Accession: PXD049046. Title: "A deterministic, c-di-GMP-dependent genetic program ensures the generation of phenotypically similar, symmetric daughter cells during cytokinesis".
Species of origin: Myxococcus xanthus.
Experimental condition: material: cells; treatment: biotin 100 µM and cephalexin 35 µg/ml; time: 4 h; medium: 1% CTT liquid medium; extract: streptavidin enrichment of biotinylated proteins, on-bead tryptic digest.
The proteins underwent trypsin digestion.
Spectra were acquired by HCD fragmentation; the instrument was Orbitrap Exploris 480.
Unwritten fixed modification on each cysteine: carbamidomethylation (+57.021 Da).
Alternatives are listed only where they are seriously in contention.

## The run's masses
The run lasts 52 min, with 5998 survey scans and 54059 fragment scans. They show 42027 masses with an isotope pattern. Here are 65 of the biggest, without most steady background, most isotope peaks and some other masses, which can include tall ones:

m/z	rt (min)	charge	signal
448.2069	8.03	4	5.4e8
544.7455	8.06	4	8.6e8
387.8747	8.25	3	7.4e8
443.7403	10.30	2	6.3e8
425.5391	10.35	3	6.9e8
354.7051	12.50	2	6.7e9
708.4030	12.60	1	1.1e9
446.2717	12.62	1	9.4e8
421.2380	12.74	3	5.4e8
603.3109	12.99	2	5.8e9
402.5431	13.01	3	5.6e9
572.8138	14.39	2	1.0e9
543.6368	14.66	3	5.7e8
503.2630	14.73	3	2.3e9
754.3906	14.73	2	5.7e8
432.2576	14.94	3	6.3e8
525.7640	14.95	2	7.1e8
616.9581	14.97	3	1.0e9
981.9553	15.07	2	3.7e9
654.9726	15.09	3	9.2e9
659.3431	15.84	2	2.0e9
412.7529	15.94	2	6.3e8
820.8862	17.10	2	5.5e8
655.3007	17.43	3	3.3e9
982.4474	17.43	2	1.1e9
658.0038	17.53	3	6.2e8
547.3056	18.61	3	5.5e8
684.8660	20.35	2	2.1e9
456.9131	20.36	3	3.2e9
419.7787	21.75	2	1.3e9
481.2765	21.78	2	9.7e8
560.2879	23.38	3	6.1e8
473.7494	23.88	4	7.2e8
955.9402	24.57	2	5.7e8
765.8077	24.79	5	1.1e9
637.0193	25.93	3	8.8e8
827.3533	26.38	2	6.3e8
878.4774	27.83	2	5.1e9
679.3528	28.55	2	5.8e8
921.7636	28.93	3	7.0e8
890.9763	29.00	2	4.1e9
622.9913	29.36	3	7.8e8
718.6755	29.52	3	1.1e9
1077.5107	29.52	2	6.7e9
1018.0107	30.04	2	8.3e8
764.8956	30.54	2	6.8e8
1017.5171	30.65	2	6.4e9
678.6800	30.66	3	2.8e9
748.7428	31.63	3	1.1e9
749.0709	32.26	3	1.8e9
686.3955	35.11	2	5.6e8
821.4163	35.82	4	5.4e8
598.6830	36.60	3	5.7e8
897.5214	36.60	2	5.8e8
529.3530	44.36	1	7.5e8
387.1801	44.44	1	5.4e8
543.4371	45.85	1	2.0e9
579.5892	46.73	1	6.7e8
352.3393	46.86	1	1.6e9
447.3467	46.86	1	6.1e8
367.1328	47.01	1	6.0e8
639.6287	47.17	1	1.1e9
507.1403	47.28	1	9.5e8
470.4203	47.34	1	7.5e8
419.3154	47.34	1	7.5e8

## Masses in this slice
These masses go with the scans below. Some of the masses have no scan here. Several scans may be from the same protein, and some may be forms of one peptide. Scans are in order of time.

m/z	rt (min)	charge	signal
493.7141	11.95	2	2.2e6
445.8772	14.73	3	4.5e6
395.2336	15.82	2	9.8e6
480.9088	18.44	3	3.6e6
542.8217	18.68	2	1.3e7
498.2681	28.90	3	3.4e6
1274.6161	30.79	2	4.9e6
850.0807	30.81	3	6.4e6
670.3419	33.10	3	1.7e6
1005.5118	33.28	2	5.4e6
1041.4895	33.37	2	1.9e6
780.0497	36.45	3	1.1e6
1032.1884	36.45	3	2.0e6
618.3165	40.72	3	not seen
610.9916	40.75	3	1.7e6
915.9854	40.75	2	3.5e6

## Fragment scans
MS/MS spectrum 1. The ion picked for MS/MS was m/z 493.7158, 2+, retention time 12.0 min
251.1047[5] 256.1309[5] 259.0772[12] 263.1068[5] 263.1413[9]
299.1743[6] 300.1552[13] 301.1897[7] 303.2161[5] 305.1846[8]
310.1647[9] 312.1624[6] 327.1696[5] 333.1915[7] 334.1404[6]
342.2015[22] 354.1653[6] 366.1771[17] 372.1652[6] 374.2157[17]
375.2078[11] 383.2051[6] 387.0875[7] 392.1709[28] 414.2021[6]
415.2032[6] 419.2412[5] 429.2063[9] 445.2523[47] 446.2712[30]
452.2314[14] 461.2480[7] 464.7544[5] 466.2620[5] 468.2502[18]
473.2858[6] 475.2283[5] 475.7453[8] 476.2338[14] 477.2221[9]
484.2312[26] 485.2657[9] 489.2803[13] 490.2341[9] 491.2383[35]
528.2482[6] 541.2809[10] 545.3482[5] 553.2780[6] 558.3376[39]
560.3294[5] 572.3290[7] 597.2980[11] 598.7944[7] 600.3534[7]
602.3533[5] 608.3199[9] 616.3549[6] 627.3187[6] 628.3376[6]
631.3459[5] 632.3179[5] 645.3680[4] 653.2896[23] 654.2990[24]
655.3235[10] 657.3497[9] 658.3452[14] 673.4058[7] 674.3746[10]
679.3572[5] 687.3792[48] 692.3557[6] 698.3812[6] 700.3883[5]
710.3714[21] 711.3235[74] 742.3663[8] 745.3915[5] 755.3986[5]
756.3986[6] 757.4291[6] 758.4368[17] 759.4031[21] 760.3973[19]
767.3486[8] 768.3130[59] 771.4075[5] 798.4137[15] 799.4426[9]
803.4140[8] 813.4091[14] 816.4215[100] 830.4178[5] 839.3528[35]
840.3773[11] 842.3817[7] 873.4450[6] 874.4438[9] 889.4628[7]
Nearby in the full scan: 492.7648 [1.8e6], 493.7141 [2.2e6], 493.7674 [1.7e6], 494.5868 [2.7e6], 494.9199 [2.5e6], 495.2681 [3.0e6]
Leading candidate: SGMGYVGCR
Reliability: 0.90
Source protein: Inosine-5'-monophosphate dehydrogenase (guaB, Q1D5W4)
Fragment matches: y3 392.17, y4 491.24, y5 654.30, y6 711.32
Probably mixed in: IEGELGAAAR/2 at m/z 493.77, with b3 300.16, y5 445.25, y6 558.34, y7 687.38, y9 873.45

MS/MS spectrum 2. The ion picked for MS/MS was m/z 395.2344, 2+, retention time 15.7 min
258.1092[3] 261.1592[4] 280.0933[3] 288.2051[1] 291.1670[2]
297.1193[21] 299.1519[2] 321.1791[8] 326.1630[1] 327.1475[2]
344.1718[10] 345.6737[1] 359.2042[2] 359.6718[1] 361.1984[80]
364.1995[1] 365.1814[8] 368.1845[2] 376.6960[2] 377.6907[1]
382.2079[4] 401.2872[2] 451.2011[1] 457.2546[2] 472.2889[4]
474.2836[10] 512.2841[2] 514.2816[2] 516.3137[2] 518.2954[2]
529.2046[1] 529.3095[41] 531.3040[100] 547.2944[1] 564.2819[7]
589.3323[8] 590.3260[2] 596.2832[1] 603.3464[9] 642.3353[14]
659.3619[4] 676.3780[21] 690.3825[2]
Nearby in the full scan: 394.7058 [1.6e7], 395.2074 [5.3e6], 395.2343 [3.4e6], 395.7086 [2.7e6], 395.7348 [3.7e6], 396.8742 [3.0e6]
Leading candidate: IFGPVTR
Reliability: 0.45
Alternatives: LFGISPR (0.15)
Fragment matches for the leading candidate: b2 261.16, y4 472.29, y5-NH3 512.28, y5 529.31, y6-NH3 659.36, y6 676.38

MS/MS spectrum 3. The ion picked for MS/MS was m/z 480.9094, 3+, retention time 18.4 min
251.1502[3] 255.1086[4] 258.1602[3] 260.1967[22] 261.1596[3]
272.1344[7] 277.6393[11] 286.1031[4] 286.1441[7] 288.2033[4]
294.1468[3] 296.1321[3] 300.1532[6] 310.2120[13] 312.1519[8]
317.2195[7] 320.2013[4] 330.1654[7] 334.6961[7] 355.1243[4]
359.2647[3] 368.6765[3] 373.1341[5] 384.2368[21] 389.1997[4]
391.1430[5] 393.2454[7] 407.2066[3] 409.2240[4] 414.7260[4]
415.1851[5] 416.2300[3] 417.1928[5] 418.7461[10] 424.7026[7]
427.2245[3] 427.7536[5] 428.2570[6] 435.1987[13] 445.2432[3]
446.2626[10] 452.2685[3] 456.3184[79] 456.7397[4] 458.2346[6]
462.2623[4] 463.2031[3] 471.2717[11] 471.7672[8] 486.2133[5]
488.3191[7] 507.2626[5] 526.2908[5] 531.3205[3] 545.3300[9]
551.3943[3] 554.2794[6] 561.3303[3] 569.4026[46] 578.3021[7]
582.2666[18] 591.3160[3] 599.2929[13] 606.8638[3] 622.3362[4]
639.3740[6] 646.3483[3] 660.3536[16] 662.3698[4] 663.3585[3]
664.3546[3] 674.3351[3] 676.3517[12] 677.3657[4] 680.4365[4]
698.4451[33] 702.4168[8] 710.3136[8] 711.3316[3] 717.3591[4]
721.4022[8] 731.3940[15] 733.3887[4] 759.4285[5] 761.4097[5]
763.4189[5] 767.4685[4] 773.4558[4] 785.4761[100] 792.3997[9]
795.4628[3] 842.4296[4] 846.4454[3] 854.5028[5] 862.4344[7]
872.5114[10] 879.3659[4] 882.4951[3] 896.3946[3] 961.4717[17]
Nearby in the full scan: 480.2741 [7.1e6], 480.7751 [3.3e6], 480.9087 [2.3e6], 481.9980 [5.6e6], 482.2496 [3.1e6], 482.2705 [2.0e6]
Leading candidate: DRYFQADVEAVK
Reliability: 0.99
Source protein: Inosine-5'-monophosphate dehydrogenase (guaB, Q1D5W4)
Fragment matches: b2-NH3 255.11, b2 272.13, y3 317.22, a3 407.21, b3-H2O 417.19, y4-H2O 428.26, b3 435.20, y4 446.26, y5 545.33, b4 582.27, y6 660.35, y11^2 663.36, b5 710.31, y7 731.39, y8-NH3 842.43, b7-NH3 879.37, b7 896.39
Probably mixed in: SSSELPVLK/2 at m/z 480.27, with y2 260.20, y3 359.26, b4 391.14, y4 456.32, y5 569.40, y6 698.45, y7 785.48, y8 872.51

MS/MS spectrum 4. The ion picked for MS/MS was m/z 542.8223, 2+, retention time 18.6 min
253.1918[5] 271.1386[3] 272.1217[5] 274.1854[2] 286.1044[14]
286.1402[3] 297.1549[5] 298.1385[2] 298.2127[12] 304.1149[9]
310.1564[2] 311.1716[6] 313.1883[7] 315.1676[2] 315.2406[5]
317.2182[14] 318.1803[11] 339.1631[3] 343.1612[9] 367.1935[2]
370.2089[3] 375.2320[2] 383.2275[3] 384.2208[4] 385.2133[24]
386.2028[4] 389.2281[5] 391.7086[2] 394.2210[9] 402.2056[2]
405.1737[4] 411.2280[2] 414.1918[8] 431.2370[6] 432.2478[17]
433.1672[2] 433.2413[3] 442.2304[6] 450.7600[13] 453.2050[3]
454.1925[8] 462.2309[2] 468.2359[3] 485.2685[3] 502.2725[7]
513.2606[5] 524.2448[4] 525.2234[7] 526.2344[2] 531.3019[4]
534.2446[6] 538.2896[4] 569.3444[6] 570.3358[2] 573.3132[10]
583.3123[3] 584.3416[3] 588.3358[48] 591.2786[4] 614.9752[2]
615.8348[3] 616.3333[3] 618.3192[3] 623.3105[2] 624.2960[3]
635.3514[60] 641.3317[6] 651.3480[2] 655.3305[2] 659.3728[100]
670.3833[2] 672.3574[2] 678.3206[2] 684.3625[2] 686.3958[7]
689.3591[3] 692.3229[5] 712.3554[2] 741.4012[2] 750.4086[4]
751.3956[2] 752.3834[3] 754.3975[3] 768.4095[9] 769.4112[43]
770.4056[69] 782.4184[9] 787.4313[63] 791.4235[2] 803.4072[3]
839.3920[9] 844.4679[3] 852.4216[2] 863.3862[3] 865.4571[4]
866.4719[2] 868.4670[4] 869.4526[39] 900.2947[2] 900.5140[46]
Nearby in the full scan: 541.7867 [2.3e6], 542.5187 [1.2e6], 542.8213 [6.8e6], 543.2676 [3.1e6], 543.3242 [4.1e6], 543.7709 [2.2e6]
Leading candidate: ALIQAGVDAVK
Reliability: 0.99
Source protein: Inosine-5'-monophosphate dehydrogenase (guaB, Q1D5W4)
Fragment matches: internal GVD 272.12, internal VDA 286.14, b3 298.21, internal IQA 313.19, y3 317.22, internal AGVD 343.16, internal IQAG 370.21, y8-H2O^2 385.21, y8^2 394.22, y4 432.25, y9^2 450.76, y6 588.34, y7 659.37, b8-H2O 750.41, b8-NH3 751.40, y8-NH3 770.41, y8 787.43, y9 900.51
Probably mixed in: SESFPYTVR/2 at m/z 543.27, with y2 274.19, b3 304.11, y5 635.35, y6 782.42, y7 869.45

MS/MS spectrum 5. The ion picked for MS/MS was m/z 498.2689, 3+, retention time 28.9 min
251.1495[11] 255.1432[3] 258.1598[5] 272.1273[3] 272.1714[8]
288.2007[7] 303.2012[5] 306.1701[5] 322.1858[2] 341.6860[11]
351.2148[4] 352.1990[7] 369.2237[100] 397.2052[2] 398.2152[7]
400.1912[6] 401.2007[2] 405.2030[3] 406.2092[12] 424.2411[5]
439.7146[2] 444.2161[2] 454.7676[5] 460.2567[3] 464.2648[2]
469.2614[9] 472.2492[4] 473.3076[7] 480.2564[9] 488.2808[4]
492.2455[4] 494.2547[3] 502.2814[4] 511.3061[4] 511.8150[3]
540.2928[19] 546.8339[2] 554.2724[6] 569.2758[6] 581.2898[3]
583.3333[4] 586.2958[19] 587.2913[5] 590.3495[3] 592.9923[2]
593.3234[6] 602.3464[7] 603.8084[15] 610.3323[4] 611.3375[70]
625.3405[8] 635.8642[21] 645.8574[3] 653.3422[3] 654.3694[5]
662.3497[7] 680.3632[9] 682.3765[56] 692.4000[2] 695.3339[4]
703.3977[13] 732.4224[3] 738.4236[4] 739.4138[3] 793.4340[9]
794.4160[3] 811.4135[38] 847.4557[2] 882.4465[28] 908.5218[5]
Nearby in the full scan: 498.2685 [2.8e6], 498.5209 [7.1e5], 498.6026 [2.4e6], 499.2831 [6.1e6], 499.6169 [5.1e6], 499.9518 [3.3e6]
Leading candidate: HLFAAAAEALEPPR
Reliability: 0.99
Source protein: Serine/threonine kinase family protein (MXAN_4371, Q1D479)
Fragment matches: b2 251.15, y2-NH3 255.14, y2 272.17, b6^2 306.17, b7^2 341.69, y3-H2O 351.21, y3-NH3 352.20, y3 369.22, b8-H2O^2 397.21, b3 398.22, b8^2 406.21, b4 469.26, y4-H2O 480.26, b5 540.29, a6 583.33, b6-H2O 593.32, b6 611.34, a7 654.37, b7 682.38, y7-H2O 793.43, y7-NH3 794.42, b8 811.41, b9 882.45

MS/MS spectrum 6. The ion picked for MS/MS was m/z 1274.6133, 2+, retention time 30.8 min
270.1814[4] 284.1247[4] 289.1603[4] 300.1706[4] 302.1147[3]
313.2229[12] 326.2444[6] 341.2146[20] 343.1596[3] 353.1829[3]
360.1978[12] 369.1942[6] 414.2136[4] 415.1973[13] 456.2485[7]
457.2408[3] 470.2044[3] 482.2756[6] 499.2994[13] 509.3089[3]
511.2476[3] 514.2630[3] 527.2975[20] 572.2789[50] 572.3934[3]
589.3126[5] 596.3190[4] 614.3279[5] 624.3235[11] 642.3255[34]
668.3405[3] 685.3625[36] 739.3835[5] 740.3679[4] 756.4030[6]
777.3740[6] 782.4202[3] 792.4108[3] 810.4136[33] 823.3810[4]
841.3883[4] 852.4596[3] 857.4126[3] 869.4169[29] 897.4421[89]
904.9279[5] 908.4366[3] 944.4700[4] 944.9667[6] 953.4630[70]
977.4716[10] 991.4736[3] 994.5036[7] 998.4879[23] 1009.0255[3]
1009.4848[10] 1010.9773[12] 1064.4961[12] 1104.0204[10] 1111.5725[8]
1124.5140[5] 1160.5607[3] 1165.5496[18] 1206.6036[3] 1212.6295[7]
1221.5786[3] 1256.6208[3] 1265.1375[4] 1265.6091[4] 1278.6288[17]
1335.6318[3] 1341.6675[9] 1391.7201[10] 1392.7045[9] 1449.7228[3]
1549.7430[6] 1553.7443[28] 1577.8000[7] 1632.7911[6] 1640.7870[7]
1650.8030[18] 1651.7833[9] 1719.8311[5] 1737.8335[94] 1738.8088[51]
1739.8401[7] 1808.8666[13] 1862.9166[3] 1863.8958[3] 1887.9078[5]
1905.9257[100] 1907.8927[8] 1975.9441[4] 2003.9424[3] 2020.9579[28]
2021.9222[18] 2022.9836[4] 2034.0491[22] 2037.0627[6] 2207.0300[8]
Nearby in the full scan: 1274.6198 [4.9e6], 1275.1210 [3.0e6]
Leading candidate: AGVLWDPAPSPDETLTPDLPDANR selected as M+1
Reliability: 0.90
Source protein: Long-chain fatty acid transporter (ompP1, Q6ZZC4)
Fragment matches: internal GVL 270.18, internal DPA 284.12, y2 289.16, internal LW 300.17, internal WD 302.11, a4 313.22, b4 341.21, internal PAPS 353.18, y3 360.20, internal LWD 415.20, internal WDPA 470.20, a5 499.30, internal VLWD 514.26, b5 527.30, y5 572.28, a6 614.33, b6-H2O 624.32, b6 642.33, y6-NH3 668.34, y6 685.36, b7 739.38, y14^2 777.37, a8 782.42, b8-H2O 792.41, b8 810.41, y16^2 869.42, y8 897.44, y17^2 904.93, y18-H2O^2 944.47, y18-H2O^2 M+1 944.97, y18^2 953.46, b10 994.50, y9 998.49, y19^2 1010.98, y20^2 1104.02, y10 1111.57, y21^2 1160.56, y11 1212.63, prec-NH3^2 1265.61, b13 1335.63, y12 1341.67, b15 1549.74, y14 1553.74, b16-H2O 1632.79, y15 1640.79, b16 1650.80, y16-H2O 1719.83, y16 1737.83, y17 1808.87, y18-H2O 1887.91, y18 1905.93, b19 1975.94, y19-NH3 2003.94, y19 2020.96, y20 2207.03

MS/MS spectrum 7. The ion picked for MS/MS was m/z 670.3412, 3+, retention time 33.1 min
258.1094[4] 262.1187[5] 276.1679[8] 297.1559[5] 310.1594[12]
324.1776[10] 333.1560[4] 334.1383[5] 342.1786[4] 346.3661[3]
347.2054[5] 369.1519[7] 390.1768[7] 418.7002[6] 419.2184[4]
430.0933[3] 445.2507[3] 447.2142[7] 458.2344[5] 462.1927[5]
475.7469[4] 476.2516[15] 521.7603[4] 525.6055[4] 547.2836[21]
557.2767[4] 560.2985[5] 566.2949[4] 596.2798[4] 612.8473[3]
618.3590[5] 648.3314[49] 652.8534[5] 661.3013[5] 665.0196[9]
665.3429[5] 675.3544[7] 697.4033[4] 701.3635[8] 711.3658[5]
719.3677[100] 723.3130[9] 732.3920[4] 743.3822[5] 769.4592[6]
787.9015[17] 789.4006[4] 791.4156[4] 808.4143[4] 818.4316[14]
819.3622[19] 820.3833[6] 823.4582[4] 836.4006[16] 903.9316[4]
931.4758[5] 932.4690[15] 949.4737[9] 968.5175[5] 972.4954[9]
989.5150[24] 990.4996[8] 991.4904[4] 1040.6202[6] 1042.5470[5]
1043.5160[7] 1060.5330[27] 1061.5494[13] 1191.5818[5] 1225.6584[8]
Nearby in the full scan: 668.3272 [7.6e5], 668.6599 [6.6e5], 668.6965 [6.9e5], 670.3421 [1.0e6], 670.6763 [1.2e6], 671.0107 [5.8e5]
Leading candidate: NFQGFELIAGNVATAEATR
Reliability: 0.99
Source protein: Inosine-5'-monophosphate dehydrogenase (guaB, Q1D5W4)
Fragment matches: b2 262.12, y2 276.17, internal FQG 333.16, internal GFE 334.14, internal AGNV 342.18, y3 347.21, b3 390.18, y4-H2O 458.23, y4 476.25, y11-H2O^2 521.76, y5 547.28, y6 648.33, y7-H2O 701.36, y7 719.37, b6 723.31, y8 818.43, b7-NH3 819.36, b7 836.40, b8-H2O 931.48, y9 932.47, b8 949.47, y10 989.52, y11-H2O 1042.55, y11-NH3 1043.52, y11 1060.53, b11 1191.58

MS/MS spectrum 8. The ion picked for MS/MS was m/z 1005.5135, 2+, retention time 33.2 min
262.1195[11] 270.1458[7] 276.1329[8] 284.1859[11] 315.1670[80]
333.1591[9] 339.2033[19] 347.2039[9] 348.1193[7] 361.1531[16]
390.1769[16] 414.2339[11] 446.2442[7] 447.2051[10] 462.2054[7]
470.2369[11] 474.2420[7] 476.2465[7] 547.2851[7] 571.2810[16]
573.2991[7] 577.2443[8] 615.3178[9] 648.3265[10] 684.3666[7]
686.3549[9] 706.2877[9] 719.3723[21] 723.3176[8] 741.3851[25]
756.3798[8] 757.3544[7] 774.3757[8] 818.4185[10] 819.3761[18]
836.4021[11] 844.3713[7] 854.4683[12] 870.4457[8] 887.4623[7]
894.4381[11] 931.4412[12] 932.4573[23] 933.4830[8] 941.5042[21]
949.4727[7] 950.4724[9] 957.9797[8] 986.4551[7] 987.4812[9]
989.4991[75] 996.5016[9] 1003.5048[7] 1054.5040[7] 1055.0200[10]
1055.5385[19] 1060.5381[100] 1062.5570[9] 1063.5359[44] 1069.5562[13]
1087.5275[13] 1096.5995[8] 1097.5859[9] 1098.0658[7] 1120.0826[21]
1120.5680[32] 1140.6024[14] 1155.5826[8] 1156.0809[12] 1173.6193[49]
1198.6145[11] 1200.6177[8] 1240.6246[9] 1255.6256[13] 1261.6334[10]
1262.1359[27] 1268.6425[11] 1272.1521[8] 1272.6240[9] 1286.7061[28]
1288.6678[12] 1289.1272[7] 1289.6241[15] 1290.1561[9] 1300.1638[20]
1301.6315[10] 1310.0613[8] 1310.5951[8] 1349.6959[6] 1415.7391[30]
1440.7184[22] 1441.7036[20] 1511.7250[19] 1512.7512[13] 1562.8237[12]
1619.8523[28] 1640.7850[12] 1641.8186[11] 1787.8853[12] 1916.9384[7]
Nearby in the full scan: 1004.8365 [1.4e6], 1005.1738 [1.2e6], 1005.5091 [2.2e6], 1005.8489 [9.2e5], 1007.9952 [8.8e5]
Leading candidate: NFQGFELIAGNVATAEATR selected as M+1
Reliability: 0.99
Source protein: Inosine-5'-monophosphate dehydrogenase (guaB, Q1D5W4)
Fragment matches: b2 262.12, y3 347.20, b3 390.18, b4 447.21, y4 476.25, y5 547.29, b5-NH3 577.24, y6 648.33, b6-NH3 706.29, y7 719.37, b6 723.32, b7-NH3 819.38, b7 836.40, b8-NH3 932.46, b8 949.47, b8 M+1 950.47, y10 989.50, prec-NH3^2 996.50, b9-NH3 1003.50, y11 1060.54, y12 1173.62, b12-H2O 1272.62, y13 1286.71, y14 1415.74, y15 1562.82, y16 1619.85

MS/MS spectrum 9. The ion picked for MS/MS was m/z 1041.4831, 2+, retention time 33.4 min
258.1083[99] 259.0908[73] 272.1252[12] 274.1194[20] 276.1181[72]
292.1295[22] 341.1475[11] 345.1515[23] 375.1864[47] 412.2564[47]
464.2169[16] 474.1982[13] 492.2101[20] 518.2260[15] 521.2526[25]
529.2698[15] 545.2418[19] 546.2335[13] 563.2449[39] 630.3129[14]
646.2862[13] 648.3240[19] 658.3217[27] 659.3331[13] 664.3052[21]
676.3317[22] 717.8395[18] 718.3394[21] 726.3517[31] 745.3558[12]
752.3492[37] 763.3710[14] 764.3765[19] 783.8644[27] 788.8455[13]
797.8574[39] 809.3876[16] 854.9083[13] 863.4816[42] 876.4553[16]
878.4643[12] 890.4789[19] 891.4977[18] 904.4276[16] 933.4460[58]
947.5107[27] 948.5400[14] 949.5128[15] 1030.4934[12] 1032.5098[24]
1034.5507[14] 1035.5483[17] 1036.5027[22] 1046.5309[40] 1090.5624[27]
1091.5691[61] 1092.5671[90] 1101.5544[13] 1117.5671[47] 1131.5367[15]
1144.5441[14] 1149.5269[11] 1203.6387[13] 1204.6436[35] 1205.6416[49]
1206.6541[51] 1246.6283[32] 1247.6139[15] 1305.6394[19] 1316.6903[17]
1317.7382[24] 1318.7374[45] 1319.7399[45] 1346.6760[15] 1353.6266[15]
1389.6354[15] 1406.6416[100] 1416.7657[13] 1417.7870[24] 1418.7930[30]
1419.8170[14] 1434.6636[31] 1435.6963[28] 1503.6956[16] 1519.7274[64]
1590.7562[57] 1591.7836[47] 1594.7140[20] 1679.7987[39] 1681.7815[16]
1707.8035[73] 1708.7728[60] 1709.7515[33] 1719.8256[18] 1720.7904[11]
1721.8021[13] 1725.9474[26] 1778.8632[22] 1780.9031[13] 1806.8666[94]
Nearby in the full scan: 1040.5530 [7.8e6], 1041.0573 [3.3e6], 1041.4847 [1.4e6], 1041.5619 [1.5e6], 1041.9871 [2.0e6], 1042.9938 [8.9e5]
Leading candidate: FGSAEALCEALRECIVQE
Reliability: 0.99
Source protein: Serine/threonine kinase family protein (MXAN_4371, Q1D479)
Fragment matches: y2-H2O 258.11, y2-NH3 259.09, internal AEA 272.13, b3-H2O 274.12, y2 276.12, b3 292.13, b4-H2O 345.15, y3 375.19, a5 464.22, b5-H2O 474.20, b5 492.21, b6-H2O 545.24, b6 563.24, b7-H2O 658.32, b7 676.33, b13^2 717.84, b13^2 M+1 718.34, b14-H2O^2 788.85, b14^2 797.86, y7 933.45, y8 1046.53, y9 1117.57, b11 1149.53, y10 1246.63, b12 1305.64, y11-NH3 1389.64, y11 1406.64, b13 1434.66, y12 1519.73, y13 1590.76, b14 1594.71, a15 1679.80, b15 1707.80, y14 1719.83, a16 1778.86, b16 1806.87

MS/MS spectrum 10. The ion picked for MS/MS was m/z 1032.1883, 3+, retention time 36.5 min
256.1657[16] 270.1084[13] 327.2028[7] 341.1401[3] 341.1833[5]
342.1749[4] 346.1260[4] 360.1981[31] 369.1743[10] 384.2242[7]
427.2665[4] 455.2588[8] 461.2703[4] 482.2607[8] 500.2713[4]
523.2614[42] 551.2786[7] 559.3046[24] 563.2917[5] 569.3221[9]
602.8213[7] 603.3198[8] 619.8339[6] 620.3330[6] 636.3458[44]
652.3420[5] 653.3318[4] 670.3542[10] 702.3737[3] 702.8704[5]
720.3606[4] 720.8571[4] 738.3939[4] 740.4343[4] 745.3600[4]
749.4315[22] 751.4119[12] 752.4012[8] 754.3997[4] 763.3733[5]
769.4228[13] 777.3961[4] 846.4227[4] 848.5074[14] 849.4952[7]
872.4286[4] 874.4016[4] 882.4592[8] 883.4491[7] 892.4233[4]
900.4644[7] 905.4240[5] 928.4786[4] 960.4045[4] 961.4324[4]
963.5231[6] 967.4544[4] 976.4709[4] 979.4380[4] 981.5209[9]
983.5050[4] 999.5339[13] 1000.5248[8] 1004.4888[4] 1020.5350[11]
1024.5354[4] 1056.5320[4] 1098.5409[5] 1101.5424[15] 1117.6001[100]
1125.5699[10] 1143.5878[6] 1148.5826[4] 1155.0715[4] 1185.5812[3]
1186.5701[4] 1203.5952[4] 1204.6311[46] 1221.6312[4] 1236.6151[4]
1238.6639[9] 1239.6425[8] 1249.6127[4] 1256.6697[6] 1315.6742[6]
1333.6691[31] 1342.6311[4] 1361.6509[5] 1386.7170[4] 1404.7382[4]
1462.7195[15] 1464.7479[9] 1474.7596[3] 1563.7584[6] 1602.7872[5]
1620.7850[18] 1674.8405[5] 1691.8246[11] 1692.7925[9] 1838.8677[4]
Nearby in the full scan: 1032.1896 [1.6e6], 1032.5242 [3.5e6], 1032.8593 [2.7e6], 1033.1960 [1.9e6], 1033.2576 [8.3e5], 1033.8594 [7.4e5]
Leading candidate: ALAAGANTVMVGSLFAGTEESPGDVILYQGR
Reliability: 0.99
Source protein: Inosine-5'-monophosphate dehydrogenase (guaB, Q1D5W4)
Fragment matches: b3 256.17, internal PGD 270.11, b4 327.20, internal EES 346.13, y3 360.20, internal PGDV 369.17, b5 384.22, a6 427.27, b6 455.26, y8^2 482.26, y4 523.26, y10^2 559.30, y11^2 602.82, y11^2 M+1 603.32, y5 636.35, b8-H2O 652.34, b8-NH3 653.33, b8 670.35, y6 749.43, b9-H2O 751.41, b9-NH3 752.40, b9 769.42, y16^2 846.42, y7 848.51, b10-H2O 882.46, b10-NH3 883.45, b10 900.46, y8 963.52, b11-H2O 981.52, b11 999.53, y9 1020.54, b12 1056.53, y10 1117.60, b13-H2O 1125.57, b13 1143.59, y22-NH3^2 1155.07, y11 1204.63, b14-H2O 1238.66, b14-NH3 1239.64, b14 1256.67, y12-H2O 1315.67, y12 1333.67, b15-NH3 1386.72, y13 1462.72, b16 1474.76, y14 1563.76, y15-H2O 1602.79, y15 1620.79, y16 1691.82, y17 1838.87

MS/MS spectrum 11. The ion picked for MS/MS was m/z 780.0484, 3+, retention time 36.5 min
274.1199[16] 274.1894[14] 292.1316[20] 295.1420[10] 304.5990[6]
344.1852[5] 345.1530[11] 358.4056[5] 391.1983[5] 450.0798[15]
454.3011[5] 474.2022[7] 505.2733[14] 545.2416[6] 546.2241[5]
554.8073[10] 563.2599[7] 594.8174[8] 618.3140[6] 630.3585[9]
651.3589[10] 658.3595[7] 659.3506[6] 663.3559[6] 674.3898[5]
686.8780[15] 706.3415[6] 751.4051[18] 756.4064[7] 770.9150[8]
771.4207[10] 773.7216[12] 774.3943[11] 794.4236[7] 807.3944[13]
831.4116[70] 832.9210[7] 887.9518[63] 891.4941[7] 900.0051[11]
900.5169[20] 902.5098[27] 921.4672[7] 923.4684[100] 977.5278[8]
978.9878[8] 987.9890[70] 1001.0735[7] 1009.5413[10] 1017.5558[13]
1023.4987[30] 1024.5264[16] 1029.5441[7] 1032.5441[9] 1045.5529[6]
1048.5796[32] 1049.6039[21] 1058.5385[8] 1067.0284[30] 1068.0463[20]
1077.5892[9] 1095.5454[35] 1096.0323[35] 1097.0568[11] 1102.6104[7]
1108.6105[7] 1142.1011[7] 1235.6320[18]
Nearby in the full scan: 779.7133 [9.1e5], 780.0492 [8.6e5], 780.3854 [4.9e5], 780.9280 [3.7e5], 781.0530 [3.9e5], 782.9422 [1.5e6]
Leading candidate: FGSAEALCEALRECIVQEVR selected as M+1
Reliability: 0.99
Source protein: Serine/threonine kinase family protein (MXAN_4371, Q1D479)
Fragment matches: b3-H2O 274.12, y2 274.19, b3 292.13, b4-H2O 345.15, b5-H2O 474.20, b6-H2O 545.24, b6 563.26, y9^2 594.82, y5 630.36, y10^2 651.36, y11^2 686.88, y12^2 751.41, prec-H2O^3 773.72, y13^2 831.41, y14^2 887.95, y15^2 923.47, y16-H2O^2 978.99, y16^2 987.99, y17^2 1023.50, y18-NH3^2 1058.54, y18^2 1067.03, y19^2 1095.55

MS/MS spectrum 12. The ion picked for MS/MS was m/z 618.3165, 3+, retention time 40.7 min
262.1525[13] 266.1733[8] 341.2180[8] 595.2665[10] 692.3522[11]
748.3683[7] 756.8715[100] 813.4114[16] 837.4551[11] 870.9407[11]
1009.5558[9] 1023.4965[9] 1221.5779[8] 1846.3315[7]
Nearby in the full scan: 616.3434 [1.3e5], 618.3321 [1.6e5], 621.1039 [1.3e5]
Leading candidate: LNIPLLSAAMDTVTESR and a sodium ion in place of a proton (+21.982 Da), position not fixed by the fragments
Reliability: 0.40
Source protein: Inosine-5'-monophosphate dehydrogenase (guaB, Q1D5W4), if the peptide is right
Fragment matches: y2 262.15, b3 341.22, y11^2 595.27, y6 692.35, y14-NH3^2 748.37, y14^2 756.87, y15^2 813.41

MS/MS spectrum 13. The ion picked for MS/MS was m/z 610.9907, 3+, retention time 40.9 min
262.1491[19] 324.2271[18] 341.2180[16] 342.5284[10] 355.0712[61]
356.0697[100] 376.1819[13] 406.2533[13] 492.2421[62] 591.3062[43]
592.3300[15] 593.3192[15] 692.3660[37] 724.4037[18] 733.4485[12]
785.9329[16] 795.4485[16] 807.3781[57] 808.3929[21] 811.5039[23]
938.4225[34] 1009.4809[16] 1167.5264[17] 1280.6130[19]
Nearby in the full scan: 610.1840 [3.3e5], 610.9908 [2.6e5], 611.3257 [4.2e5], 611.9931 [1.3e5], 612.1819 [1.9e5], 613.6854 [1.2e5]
Leading candidate: LNIPLLSAAMDTVTESR
Reliability: 0.99
Source protein: Inosine-5'-monophosphate dehydrogenase (guaB, Q1D5W4)
Fragment matches: y2 262.15, internal IPL 324.23, b3 341.22, y4 492.24, y5 591.31, y6 692.37, b7-H2O 733.45, y7 807.38, y8 938.42, y9 1009.48, y11 1167.53, y12 1280.61

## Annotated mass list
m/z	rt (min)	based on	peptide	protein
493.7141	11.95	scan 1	SGMGYVGCR	guaB
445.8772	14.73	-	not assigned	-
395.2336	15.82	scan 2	IFGPVTR (only a guess)	-
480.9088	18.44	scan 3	DRYFQADVEAVK	guaB
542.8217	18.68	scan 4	ALIQAGVDAVK	guaB
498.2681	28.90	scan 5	HLFAAAAEALEPPR	Serine/threonine kinase family protein (Q1D479)
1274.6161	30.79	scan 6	AGVLWDPAPSPDETLTPDLPDANR selected as M+1	ompP1
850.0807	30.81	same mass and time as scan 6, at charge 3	AGVLWDPAPSPDETLTPDLPDANR selected as M+1	ompP1
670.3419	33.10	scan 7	NFQGFELIAGNVATAEATR	guaB
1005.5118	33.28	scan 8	NFQGFELIAGNVATAEATR selected as M+1	guaB
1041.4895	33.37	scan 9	FGSAEALCEALRECIVQE	Serine/threonine kinase family protein (Q1D479)
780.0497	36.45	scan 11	FGSAEALCEALRECIVQEVR selected as M+1	Serine/threonine kinase family protein (Q1D479)
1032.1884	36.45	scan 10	ALAAGANTVMVGSLFAGTEESPGDVILYQGR	guaB
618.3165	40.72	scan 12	LNIPLLSAAMDTVTESR, carrying a sodium ion in place of a proton (+21.982 Da) at an undetermined site (only a guess)	guaB, if the peptide is right
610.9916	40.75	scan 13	LNIPLLSAAMDTVTESR	guaB
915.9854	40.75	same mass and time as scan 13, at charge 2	LNIPLLSAAMDTVTESR	guaB

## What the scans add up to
- Scans 1, 3, 4, 7, 8, 10 and 13: 6 peptides of Inosine-5'-monophosphate dehydrogenase (guaB, Q1D5W4). These scans cover residues 41-57, 265-294, 348-378, 398-409 and 438-446 of its 485 residues. Scan 12 may belong here too.
- Scans 5, 9 and 11: 3 peptides of Serine/threonine kinase family protein (MXAN_4371, Q1D479). These scans cover residues 245-258 and 316-335 of its 389 residues.